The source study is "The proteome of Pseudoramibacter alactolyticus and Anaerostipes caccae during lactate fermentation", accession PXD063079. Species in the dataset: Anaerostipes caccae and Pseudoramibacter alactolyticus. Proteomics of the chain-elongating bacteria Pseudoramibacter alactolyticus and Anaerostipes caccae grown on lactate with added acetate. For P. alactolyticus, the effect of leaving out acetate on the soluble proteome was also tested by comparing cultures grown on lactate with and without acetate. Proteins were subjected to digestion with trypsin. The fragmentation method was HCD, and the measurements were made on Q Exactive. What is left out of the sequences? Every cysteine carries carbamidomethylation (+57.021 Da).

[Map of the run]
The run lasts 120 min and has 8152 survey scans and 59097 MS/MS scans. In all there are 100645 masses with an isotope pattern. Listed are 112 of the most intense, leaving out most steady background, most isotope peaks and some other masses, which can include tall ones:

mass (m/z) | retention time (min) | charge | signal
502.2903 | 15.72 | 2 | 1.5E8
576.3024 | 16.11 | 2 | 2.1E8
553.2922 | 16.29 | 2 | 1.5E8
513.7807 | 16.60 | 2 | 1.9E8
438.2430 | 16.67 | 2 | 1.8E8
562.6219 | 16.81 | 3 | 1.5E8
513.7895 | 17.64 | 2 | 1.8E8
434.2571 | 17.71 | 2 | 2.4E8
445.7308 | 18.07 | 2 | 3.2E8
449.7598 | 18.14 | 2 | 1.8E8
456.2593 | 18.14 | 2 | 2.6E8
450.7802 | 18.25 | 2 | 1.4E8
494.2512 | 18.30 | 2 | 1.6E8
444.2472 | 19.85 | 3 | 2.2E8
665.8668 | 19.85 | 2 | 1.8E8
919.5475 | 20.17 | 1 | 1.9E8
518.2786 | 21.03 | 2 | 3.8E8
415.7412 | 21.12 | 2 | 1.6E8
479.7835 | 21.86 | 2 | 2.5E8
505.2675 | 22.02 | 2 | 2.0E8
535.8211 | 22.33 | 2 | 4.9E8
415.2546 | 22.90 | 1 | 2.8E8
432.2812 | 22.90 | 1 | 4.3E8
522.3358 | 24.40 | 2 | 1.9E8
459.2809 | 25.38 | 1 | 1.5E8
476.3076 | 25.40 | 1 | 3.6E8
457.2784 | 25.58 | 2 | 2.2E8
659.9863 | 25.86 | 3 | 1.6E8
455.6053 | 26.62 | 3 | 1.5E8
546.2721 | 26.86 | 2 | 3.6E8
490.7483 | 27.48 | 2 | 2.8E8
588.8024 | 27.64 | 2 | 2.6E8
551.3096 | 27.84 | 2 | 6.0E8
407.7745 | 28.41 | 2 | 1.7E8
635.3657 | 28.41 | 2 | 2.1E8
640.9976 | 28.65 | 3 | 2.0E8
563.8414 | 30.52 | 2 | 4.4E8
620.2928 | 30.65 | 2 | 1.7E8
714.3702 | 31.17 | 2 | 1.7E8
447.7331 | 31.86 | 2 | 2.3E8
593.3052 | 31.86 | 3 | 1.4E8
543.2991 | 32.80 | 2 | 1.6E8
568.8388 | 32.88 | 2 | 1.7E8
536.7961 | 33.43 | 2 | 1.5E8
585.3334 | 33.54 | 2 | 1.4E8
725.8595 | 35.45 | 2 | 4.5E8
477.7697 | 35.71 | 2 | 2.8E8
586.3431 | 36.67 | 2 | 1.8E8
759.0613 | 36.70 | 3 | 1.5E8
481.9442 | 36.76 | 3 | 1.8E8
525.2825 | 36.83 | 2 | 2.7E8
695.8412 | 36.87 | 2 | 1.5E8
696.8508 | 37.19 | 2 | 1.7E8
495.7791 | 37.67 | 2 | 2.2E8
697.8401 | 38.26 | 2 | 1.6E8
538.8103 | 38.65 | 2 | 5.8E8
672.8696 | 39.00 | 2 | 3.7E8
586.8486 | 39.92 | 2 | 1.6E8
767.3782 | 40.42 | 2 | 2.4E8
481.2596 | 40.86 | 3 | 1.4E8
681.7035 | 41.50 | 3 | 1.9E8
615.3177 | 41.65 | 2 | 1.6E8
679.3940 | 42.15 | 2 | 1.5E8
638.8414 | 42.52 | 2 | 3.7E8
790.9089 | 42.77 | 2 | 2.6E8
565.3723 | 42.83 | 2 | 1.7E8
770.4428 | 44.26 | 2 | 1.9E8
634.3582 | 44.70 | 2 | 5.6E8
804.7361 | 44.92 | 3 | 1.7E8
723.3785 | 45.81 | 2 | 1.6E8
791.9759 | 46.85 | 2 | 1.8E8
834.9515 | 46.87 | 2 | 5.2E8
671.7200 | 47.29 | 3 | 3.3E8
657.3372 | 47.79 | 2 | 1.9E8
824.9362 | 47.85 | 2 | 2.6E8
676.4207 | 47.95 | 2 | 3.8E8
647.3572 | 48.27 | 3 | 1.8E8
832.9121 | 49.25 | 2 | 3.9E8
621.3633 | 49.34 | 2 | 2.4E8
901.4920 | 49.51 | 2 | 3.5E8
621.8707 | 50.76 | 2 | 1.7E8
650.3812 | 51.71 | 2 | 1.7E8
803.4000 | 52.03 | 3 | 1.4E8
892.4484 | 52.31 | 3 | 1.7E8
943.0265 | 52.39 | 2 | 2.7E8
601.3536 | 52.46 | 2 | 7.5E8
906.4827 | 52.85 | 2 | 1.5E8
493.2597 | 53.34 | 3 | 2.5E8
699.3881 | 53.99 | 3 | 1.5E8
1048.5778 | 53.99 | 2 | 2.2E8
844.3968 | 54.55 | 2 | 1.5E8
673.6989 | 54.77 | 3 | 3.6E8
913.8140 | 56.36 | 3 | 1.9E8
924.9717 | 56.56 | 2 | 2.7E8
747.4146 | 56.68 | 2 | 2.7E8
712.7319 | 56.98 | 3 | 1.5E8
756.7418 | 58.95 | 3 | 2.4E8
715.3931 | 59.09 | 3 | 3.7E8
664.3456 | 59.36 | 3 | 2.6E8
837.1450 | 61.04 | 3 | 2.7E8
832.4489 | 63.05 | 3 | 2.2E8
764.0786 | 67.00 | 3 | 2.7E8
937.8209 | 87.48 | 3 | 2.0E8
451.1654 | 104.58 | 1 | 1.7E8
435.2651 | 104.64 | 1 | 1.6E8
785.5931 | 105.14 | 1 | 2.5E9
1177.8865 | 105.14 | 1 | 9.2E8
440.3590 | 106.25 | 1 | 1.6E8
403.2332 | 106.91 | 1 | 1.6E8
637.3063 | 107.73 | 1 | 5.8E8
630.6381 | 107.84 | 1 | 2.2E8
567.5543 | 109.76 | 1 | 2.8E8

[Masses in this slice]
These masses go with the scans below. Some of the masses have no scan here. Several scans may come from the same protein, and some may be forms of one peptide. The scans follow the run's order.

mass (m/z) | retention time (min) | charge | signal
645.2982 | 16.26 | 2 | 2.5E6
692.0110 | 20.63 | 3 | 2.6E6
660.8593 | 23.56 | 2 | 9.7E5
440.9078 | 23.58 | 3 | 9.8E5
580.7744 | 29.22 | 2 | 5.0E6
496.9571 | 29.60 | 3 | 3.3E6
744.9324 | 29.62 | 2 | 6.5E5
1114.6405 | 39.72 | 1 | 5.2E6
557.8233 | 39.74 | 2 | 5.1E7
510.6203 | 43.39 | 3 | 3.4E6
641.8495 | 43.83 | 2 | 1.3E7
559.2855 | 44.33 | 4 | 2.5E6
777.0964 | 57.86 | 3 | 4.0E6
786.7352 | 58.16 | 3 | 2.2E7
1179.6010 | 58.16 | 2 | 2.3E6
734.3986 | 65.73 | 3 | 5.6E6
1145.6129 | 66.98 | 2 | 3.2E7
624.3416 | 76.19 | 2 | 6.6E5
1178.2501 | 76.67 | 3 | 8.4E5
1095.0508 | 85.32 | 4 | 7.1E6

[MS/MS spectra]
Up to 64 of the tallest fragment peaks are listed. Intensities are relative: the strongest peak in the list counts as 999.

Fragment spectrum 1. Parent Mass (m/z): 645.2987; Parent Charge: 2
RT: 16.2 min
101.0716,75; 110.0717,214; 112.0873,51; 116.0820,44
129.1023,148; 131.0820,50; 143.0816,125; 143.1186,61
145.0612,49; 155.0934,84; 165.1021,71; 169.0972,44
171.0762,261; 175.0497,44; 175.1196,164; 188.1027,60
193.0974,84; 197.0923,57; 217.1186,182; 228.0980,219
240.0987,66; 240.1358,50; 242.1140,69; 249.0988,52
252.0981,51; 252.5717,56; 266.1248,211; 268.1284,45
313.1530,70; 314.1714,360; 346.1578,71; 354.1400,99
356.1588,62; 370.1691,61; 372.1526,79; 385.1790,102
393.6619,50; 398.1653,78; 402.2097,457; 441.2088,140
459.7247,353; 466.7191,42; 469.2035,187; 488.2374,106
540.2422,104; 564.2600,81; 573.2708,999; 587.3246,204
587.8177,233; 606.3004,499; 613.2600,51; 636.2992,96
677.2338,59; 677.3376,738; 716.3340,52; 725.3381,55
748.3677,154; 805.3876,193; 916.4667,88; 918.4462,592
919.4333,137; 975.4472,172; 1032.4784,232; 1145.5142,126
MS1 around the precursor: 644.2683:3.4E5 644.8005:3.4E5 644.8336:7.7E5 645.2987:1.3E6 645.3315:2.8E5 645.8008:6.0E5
Fragment ions: -
Suggested sequence: no confident match

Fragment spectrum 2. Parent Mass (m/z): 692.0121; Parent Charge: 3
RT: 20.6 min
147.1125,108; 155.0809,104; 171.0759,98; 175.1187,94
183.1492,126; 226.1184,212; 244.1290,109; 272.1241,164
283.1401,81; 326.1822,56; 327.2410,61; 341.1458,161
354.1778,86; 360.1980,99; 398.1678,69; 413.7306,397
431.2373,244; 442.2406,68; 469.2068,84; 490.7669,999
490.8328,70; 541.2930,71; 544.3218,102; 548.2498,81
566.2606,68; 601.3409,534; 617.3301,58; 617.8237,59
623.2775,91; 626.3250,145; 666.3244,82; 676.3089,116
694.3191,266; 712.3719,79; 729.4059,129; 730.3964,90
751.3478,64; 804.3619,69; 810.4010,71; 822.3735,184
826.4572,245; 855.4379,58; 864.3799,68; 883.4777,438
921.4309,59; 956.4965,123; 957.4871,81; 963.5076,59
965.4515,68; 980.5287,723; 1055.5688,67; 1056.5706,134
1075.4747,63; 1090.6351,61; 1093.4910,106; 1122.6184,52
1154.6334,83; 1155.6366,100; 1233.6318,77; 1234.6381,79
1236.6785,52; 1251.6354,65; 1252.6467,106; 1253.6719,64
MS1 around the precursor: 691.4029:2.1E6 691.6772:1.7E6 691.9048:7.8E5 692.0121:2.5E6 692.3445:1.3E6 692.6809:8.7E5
Fragment ions: -
Suggested sequence: unknown

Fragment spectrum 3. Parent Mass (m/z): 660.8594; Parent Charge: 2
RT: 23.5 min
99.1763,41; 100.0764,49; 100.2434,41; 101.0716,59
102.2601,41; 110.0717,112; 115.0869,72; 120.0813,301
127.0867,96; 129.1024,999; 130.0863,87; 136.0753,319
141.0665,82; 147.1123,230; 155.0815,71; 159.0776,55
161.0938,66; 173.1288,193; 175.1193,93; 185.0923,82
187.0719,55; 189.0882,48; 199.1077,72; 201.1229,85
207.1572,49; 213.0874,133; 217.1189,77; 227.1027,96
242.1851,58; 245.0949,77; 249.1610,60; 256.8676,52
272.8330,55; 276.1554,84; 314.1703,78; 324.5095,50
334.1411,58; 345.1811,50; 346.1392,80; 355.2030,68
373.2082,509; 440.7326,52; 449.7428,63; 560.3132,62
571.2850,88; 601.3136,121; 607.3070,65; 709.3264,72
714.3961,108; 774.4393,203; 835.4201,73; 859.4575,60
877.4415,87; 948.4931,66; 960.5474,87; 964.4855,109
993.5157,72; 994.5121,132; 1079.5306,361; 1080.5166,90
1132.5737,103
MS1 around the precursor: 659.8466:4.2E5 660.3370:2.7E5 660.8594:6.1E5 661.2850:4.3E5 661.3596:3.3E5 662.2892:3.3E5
Fragment ions: y1-H2O at 129.1024; y3 at 373.2082; y9 at 1079.5306; imm(Y) at 136.0753; y1 at 147.1123; y5 at 601.3136; y8 at 964.4855; y6 at 714.3961; y1-NH3 at 130.0863; y2 at 276.1554; y3-H2O at 355.2030; b8 at 948.4931; b5 at 607.3070; y7-H2O at 859.4575; b2 at 242.1851
Suggested sequence: LKDSYILDPEK
Reliability: confident, 99%
Source protein: Aspartate carbamoyltransferase (pyrB, B0MCP3, Anaerostipes caccae)

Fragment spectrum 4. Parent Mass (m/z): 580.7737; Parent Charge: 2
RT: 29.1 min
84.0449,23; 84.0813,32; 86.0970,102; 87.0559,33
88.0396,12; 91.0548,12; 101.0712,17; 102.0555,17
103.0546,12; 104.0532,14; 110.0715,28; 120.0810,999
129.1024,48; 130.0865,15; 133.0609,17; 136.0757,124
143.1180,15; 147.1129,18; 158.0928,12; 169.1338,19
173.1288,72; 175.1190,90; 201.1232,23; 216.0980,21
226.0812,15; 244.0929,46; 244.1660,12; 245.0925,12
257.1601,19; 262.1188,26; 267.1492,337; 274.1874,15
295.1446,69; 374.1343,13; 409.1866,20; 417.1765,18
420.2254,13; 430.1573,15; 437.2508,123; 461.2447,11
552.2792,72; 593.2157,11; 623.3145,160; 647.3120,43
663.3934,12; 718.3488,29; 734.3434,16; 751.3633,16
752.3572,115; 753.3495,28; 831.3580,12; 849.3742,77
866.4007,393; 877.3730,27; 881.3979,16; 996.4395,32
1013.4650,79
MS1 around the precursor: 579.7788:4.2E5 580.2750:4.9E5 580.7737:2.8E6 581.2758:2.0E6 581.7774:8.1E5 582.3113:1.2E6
Fragment ions: imm(F) at 120.0810; y7 at 866.4007; a2 at 267.1492; y5 at 623.3145; imm(Y) at 136.0757; y3 at 437.2508; y6 at 752.3572; y1 at 175.1190; y8 at 1013.4650; y7-NH3 at 849.3742; y4 at 552.2792; b2 at 295.1446; int NE at 244.0929; imm(N) at 87.0559; y8-NH3 at 996.4395; int FN at 262.1188; imm(E-H2O) at 84.0449; int NE-CO at 216.0980; b3 at 409.1866; y2-NH3 at 257.1601; imm(E) at 102.0555; y6-H2O at 734.3434; y2 at 274.1874; int NE-H2O at 226.0812; int NEAD at 430.1573; y3-NH3 at 420.2254; y1-NH3 at 158.0928; imm(D) at 88.0396
Suggested sequence: FFNEADYVR
Reliability: confident, 99%
Source protein: Aspartate carbamoyltransferase (pyrB, B0MCP3, Anaerostipes caccae)

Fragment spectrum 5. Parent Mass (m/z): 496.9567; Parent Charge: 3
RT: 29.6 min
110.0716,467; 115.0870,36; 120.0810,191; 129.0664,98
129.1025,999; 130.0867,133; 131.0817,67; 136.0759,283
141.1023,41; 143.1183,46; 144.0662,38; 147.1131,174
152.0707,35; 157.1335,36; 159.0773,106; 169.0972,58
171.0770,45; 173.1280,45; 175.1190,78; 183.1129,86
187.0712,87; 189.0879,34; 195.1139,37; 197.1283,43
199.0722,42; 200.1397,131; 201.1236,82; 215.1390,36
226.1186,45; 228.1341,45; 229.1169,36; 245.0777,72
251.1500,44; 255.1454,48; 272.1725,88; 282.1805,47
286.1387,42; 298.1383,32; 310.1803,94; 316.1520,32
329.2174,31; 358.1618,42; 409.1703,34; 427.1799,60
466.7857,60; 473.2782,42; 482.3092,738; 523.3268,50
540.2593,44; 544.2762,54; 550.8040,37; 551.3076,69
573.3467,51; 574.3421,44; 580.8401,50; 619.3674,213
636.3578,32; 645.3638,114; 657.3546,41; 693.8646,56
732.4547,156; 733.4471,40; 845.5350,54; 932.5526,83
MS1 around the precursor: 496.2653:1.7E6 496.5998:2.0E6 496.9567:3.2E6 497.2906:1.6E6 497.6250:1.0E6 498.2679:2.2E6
Fragment ions: y4 at 482.3092; imm(H) at 110.0716; y5 at 619.3674; y6 at 732.4547; b2 at 200.1397; y11²⁺ at 645.3638; y2 at 272.1725; b2-NH3 at 183.1129; y8 at 932.5526; int LS at 201.1236; y1 at 175.1190; int ED at 245.0777; b4-NH3 at 427.1799; y8²⁺ at 466.7857; y7 at 845.5350; y10²⁺ at 580.8401; y9²⁺ at 523.3268; y2-NH3 at 255.1454; int LS-CO at 173.1280; int LH at 251.1500; b5-NH3 at 540.2593; int EDL at 358.1618; y12³⁺ at 473.2782; int DL at 229.1169; y11-H2O²⁺ at 636.3578; int DLS at 316.1520; int DLS-H2O at 298.1383
Suggested sequence: AKEDLSILHPLPR
Reliability: confident, 99%
Source protein: Aspartate carbamoyltransferase (pyrB, B0MCP3, Anaerostipes caccae)

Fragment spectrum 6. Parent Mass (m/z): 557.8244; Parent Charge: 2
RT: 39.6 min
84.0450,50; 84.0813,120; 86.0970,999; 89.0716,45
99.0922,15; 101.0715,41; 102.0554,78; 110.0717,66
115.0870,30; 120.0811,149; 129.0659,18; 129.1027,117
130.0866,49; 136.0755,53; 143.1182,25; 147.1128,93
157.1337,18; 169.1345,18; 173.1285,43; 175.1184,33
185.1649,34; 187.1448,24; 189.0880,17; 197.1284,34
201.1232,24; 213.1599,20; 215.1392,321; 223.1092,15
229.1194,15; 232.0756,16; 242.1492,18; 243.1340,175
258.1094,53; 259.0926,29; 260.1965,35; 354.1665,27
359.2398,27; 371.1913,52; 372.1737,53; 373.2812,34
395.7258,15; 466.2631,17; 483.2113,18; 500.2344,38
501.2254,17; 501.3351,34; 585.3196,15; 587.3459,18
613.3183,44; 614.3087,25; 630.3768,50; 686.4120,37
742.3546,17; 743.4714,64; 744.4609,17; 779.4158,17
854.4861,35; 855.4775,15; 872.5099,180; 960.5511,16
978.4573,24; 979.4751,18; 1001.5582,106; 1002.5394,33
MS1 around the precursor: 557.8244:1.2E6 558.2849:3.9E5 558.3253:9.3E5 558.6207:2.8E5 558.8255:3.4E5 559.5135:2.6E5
Fragment ions: imm(L/I) at 86.0970; a2 at 215.1392; y7 at 872.5099; b2 at 243.1340; imm(K-NH3) at 84.0813; y1-H2O at 129.1027; y8 at 1001.5582; y1 at 147.1128; imm(E) at 102.0554; y6 at 743.4714; b3 at 372.1737; int EQ at 258.1094; int LEQ at 371.1913; imm(E-H2O) at 84.0450; y5 at 630.3768; y1-NH3 at 130.0866; imm(Q) at 101.0715; int ELEQ at 500.2344; y2 at 260.1965; y7-H2O at 854.4861; y3 at 373.2812; y4 at 501.3351; int EE at 259.0926; b3-H2O at 354.1665; b5 at 614.3087; int QI at 242.1492; b6 at 742.3546; y7-NH3 at 855.4775
Suggested sequence: IEELEQILK
Reliability: confident, 99%
Source protein: Transcription elongation factor GreA (greA, B0M9C3, Anaerostipes caccae)

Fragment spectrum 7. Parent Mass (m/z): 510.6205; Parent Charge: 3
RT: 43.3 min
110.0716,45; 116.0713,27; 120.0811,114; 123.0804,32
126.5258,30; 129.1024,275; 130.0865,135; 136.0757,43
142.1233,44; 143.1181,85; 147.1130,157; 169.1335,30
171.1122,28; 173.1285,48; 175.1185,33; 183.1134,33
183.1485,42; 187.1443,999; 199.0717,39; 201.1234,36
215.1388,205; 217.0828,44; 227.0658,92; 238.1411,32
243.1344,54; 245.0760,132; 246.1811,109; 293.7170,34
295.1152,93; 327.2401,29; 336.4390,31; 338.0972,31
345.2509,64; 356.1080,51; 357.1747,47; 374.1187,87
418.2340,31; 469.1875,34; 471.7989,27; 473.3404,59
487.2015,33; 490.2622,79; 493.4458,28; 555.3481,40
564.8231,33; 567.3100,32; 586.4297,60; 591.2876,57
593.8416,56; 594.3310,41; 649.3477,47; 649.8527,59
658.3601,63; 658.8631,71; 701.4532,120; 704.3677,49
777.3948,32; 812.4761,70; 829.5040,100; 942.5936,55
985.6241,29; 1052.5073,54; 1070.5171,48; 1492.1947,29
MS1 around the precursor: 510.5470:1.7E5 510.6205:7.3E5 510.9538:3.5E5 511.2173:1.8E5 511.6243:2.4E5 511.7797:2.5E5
Fragment ions: a2 at 187.1443; y1-H2O at 129.1024; b2 at 215.1388; y1 at 147.1130; y1-NH3 at 130.0865; int ED at 245.0760; y6 at 701.4532; y2 at 246.1811; y7 at 829.5040; int ED-H2O at 227.0658; int EDE at 374.1187; y11²⁺+i at 658.8631; y7-NH3 at 812.4761; y3 at 345.2509; y11²⁺ at 658.3601; y5 at 586.4297; y4 at 473.3404; y11-NH3²⁺ at 649.8527; y10²⁺ at 593.8416; y8 at 942.5936; int LE at 243.1344; int EDE-H2O at 356.1080; y3²⁺ at 173.1285; int LQD at 357.1747; y11-H2O²⁺ at 649.3477; int ED-CO at 217.0828; y5²⁺ at 293.7170; int LEDE at 487.2015; y3-H2O at 327.2401; y8²⁺ at 471.7989
Suggested sequence: TLEDELQDLKVVK
Reliability: confident, 99%
Source protein: Transcription elongation factor GreA (greA, B0M9C3, Anaerostipes caccae)

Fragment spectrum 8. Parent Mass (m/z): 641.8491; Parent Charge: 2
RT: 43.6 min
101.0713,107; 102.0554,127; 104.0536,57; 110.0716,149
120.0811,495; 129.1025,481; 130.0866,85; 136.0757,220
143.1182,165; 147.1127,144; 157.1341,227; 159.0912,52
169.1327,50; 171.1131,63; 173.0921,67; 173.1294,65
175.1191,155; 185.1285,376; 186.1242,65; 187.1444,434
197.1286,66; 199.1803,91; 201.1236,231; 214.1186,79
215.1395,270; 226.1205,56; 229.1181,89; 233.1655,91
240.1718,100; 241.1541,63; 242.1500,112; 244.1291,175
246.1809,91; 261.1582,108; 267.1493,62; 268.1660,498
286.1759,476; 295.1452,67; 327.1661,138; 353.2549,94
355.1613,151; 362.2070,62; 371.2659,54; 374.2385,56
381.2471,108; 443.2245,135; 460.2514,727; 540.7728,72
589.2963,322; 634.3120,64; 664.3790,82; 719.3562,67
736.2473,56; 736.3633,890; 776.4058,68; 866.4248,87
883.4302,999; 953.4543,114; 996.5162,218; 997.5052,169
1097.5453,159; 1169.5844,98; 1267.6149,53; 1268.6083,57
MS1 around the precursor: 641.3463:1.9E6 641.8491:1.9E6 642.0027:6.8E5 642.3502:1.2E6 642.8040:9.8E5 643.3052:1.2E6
Fragment ions: y7 at 883.4302; y6 at 736.3633; y4 at 460.2514; b3-H2O at 268.1660; imm(F) at 120.0811; b3 at 286.1759; int TL-CO at 187.1444; b2 at 185.1285; y5 at 589.2963; int TL at 215.1395; a2 at 157.1341; y8 at 996.5162; y1 at 175.1191; y4-NH3 at 443.2245; imm(E) at 102.0554; int LF at 261.1582; b4-H2O at 381.2471; int LF-CO at 233.1655; y9-NH3²⁺ at 540.7728; int FF at 295.1452; int AT at 173.0921; int TL-H2O at 197.1286; int FF-CO at 267.1493; int TLF at 362.2070
Suggested sequence: LATLFFEPSTR with an M+1 precursor
Reliability: confident, 99%
Source protein: Aspartate carbamoyltransferase (pyrB, B0MCP3, Anaerostipes caccae)

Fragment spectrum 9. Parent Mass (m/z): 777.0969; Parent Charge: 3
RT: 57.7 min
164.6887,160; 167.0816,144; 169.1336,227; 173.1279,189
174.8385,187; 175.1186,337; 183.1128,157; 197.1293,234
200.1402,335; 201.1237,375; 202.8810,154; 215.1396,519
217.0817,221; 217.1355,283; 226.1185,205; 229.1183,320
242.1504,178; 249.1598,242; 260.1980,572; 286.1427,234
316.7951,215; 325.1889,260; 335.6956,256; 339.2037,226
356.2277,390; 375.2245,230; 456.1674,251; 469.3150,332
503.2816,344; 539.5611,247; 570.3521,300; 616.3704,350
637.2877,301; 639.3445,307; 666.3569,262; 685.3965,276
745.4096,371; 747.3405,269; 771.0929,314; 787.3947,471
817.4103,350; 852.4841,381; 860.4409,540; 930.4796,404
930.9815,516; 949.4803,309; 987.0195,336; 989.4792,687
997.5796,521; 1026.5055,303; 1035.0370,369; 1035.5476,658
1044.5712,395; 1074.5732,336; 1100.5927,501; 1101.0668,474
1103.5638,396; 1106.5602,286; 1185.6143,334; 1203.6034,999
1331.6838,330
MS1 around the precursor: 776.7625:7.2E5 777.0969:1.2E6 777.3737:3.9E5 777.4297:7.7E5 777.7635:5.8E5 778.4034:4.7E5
Fragment ions: y10 at 1203.6034; y8 at 989.4792; b18²⁺+i at 1035.5476; y2 at 260.1980; y7 at 860.4409; b9 at 997.5796; int LT at 215.1396; y16²⁺+i at 930.9815; y19²⁺ at 1100.5927; y16²⁺ at 930.4796; b3 at 356.2277; int DL-CO at 201.1237; y6 at 745.4096; b18²⁺ at 1035.0370; y5 at 616.3704; y4 at 503.2816; y17²⁺ at 987.0195; y10-H2O at 1185.6143; b4 at 469.3150; y11 at 1331.6838; int DL at 229.1183; p-NH3³⁺ at 771.0929; b5 at 570.3521; y11²⁺ at 666.3569; int LT-H2O at 197.1293; y3 at 375.2245; b3-NH3 at 339.2037; b2-NH3 at 226.1185; int LQ at 242.1504
Suggested sequence: KNILTQEGLKTLEDELQDLK with an M+1 precursor
Reliability: confident, 99%
Source protein: Transcription elongation factor GreA (greA, B0M9C3, Anaerostipes caccae)

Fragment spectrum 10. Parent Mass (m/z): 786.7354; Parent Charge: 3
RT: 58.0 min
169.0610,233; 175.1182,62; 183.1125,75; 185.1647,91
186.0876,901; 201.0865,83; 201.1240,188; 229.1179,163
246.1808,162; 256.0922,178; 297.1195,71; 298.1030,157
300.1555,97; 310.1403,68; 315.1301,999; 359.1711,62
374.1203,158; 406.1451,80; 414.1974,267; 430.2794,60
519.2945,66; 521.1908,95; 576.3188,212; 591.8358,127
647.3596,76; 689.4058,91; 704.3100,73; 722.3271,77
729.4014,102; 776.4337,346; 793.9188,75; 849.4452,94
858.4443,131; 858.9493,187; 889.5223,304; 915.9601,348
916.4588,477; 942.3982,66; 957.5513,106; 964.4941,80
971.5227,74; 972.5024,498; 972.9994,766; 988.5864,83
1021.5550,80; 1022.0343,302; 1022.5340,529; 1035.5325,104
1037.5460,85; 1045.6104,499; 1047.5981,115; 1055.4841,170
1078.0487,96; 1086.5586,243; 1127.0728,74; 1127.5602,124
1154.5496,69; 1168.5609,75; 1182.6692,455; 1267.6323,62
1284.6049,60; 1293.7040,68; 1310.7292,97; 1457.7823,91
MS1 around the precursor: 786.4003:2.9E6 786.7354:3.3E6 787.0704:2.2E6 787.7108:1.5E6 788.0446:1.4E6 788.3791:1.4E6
Fragment ions: b3 at 315.1301; b2 at 186.0876; y17²⁺+i at 972.9994; y18²⁺+i at 1022.5340; y10 at 1045.6104; y17²⁺ at 972.5024; y16²⁺+i at 916.4588; y11 at 1182.6692; y16²⁺ at 915.9601; y7 at 776.4337; y8 at 889.5223; y18²⁺ at 1022.0343; b4 at 414.1974; y19²⁺ at 1086.5586; b2-NH3 at 169.0610; y5 at 576.3188; int IS at 201.1240; y15²⁺+i at 858.9493; int EV at 229.1179; y2 at 246.1808; int DEE at 374.1203; b3-NH3 at 298.1030; y15²⁺ at 858.4443; y11²⁺ at 591.8358; y13²⁺ at 729.4014; int AEV at 300.1555; y12 at 1310.7292; y19-NH3²⁺ at 1078.0487; int DEEF at 521.1908; y15-H2O²⁺ at 849.4452; y6 at 689.4058; y13 at 1457.7823; int AE at 201.0865; y9 at 988.5864; y12-NH3²⁺ at 647.3596; y14²⁺ at 793.9188; int IS-H2O at 183.1125; b3-H2O at 297.1195; y12-NH3 at 1293.7040; y4 at 519.2945
Suggested sequence: NAEVIDEEFQHGVISLGCLVK with an M+1 precursor
Reliability: confident, 99%
Source protein: Transcription elongation factor GreA (greA, B0M9C3, Anaerostipes caccae)

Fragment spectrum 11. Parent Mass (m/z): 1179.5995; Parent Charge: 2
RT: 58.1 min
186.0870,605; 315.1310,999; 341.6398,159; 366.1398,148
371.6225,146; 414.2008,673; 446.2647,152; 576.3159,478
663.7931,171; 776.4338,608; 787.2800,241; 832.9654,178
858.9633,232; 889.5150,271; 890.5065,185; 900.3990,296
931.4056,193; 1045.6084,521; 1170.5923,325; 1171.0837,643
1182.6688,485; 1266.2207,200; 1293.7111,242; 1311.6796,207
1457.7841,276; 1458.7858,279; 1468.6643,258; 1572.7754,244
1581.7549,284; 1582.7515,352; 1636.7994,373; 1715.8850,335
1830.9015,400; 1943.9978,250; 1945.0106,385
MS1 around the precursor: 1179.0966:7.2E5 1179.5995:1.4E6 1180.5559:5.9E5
Fragment ions: b3 at 315.1310; b4 at 414.2008; p-NH3²⁺+i at 1171.0837; y7 at 776.4338; b2 at 186.0870; y10 at 1045.6084; y11 at 1182.6688; y5 at 576.3159; y16 at 1830.9015; y17+i at 1945.0106; b14+i at 1582.7515; y15 at 1715.8850; p-NH3²⁺ at 1170.5923; b8 at 900.3990; b14 at 1581.7549; y13+i at 1458.7858; y13 at 1457.7841; y8 at 889.5150; b13 at 1468.6643; y17 at 1943.9978; y12-NH3 at 1293.7111
Suggested sequence: NAEVIDEEFQHGVISLGCLVK with an M+1 precursor
Reliability: confident, 99%
Source protein: Transcription elongation factor GreA (greA, B0M9C3, Anaerostipes caccae)

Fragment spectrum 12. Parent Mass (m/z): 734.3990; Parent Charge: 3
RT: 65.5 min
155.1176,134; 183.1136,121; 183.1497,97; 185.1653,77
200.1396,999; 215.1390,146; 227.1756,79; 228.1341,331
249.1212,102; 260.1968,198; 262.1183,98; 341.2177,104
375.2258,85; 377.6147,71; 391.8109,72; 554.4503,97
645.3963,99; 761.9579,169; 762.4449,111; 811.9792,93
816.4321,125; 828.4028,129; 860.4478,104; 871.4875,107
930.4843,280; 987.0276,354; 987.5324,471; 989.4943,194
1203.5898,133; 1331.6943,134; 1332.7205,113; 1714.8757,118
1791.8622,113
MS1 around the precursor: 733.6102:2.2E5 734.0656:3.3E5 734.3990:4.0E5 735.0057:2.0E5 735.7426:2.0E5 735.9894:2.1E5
Fragment ions: a2 at 200.1396; y17²⁺+i at 987.5324; y17²⁺ at 987.0276; b2 at 228.1341; y16²⁺ at 930.4843; y2 at 260.1968; y8 at 989.4943; int LT at 215.1390; y11 at 1331.6943; y10 at 1203.5898; b3 at 341.2177; y7 at 860.4478; y3 at 375.2258; int IL at 227.1756
Suggested sequence: NILTQEGLKTLEDELQDLK with an M+1 precursor
Reliability: probable, 90%
Source protein: Transcription elongation factor GreA (greA, B0M9C3, Anaerostipes caccae)

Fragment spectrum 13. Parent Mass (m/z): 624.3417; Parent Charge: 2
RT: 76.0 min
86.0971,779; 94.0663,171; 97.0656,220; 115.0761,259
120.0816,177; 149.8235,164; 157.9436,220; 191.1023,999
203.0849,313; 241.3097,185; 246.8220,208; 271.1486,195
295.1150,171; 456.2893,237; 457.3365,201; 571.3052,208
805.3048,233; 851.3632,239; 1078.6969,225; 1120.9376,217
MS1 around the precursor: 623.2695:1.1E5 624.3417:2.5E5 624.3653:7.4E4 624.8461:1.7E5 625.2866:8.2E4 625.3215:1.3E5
Fragment ions: y2 at 191.1023; imm(L/I) at 86.0971; b2 at 203.0849
Suggested sequence: MALIMDLLGVTA
Reliability: possible, 60%
Source protein: Aspartate carbamoyltransferase (pyrB, B0MCP3, Anaerostipes caccae), if the peptide is right

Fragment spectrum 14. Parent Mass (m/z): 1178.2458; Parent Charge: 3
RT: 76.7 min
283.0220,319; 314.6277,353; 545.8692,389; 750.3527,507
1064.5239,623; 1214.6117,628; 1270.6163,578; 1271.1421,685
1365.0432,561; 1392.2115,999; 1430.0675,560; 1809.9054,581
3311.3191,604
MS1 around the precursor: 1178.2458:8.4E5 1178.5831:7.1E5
Fragment ions: y29²⁺ at 1392.2115; y27²⁺ at 1271.1421; y26²⁺ at 1214.6117; y22²⁺ at 1064.5239; b18 at 1809.9054; b7 at 750.3527
Suggested sequence: LSFEAAMLELGGSVLGFSSAN[Deamidated]SSSAAKGESIADTAR
Reliability: possible, 40%
Source protein: Aspartate carbamoyltransferase (pyrB, B0MCP3, Anaerostipes caccae), if the peptide is right

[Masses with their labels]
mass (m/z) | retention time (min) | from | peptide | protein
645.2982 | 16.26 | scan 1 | no label | -
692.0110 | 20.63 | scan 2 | no label | -
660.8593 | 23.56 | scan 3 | LKDSYILDPEK | pyrB
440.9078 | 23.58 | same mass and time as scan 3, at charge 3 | LKDSYILDPEK | pyrB
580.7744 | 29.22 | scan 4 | FFNEADYVR | pyrB
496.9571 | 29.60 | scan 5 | AKEDLSILHPLPR | pyrB
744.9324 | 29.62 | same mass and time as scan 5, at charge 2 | AKEDLSILHPLPR | pyrB
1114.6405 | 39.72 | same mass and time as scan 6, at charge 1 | IEELEQILK | greA
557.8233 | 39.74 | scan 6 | IEELEQILK | greA
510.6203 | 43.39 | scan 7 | TLEDELQDLKVVK | greA
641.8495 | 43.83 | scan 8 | LATLFFEPSTR with an M+1 precursor | pyrB
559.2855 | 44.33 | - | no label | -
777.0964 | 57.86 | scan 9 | KNILTQEGLKTLEDELQDLK with an M+1 precursor | greA
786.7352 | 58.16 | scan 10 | NAEVIDEEFQHGVISLGCLVK with an M+1 precursor | greA
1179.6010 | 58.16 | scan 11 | NAEVIDEEFQHGVISLGCLVK with an M+1 precursor | greA
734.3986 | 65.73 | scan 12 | NILTQEGLKTLEDELQDLK with an M+1 precursor | greA
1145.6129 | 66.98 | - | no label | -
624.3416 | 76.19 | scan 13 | MALIMDLLGVTA (uncertain) | pyrB, if the peptide is right
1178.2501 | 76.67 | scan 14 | LSFEAAMLELGGSVLGFSSAN[Deamidated]SSSAAKGESIADTAR (only a guess) | pyrB, if the peptide is right
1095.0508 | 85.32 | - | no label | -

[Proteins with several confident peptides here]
- Scans 3, 4, 5 and 8: 4 peptides of Aspartate carbamoyltransferase (pyrB, B0MCP3, Anaerostipes caccae). These scans cover residues 41-51, 231-250 and 254-266 of its 305 residues. Scans 13 and 14 may belong here too.
- Scans 6, 7, 9, 10, 11 and 12: 5 peptides of Transcription elongation factor GreA (greA, B0M9C3, Anaerostipes caccae). These scans cover residues 6-28 and 65-94 of its 159 residues.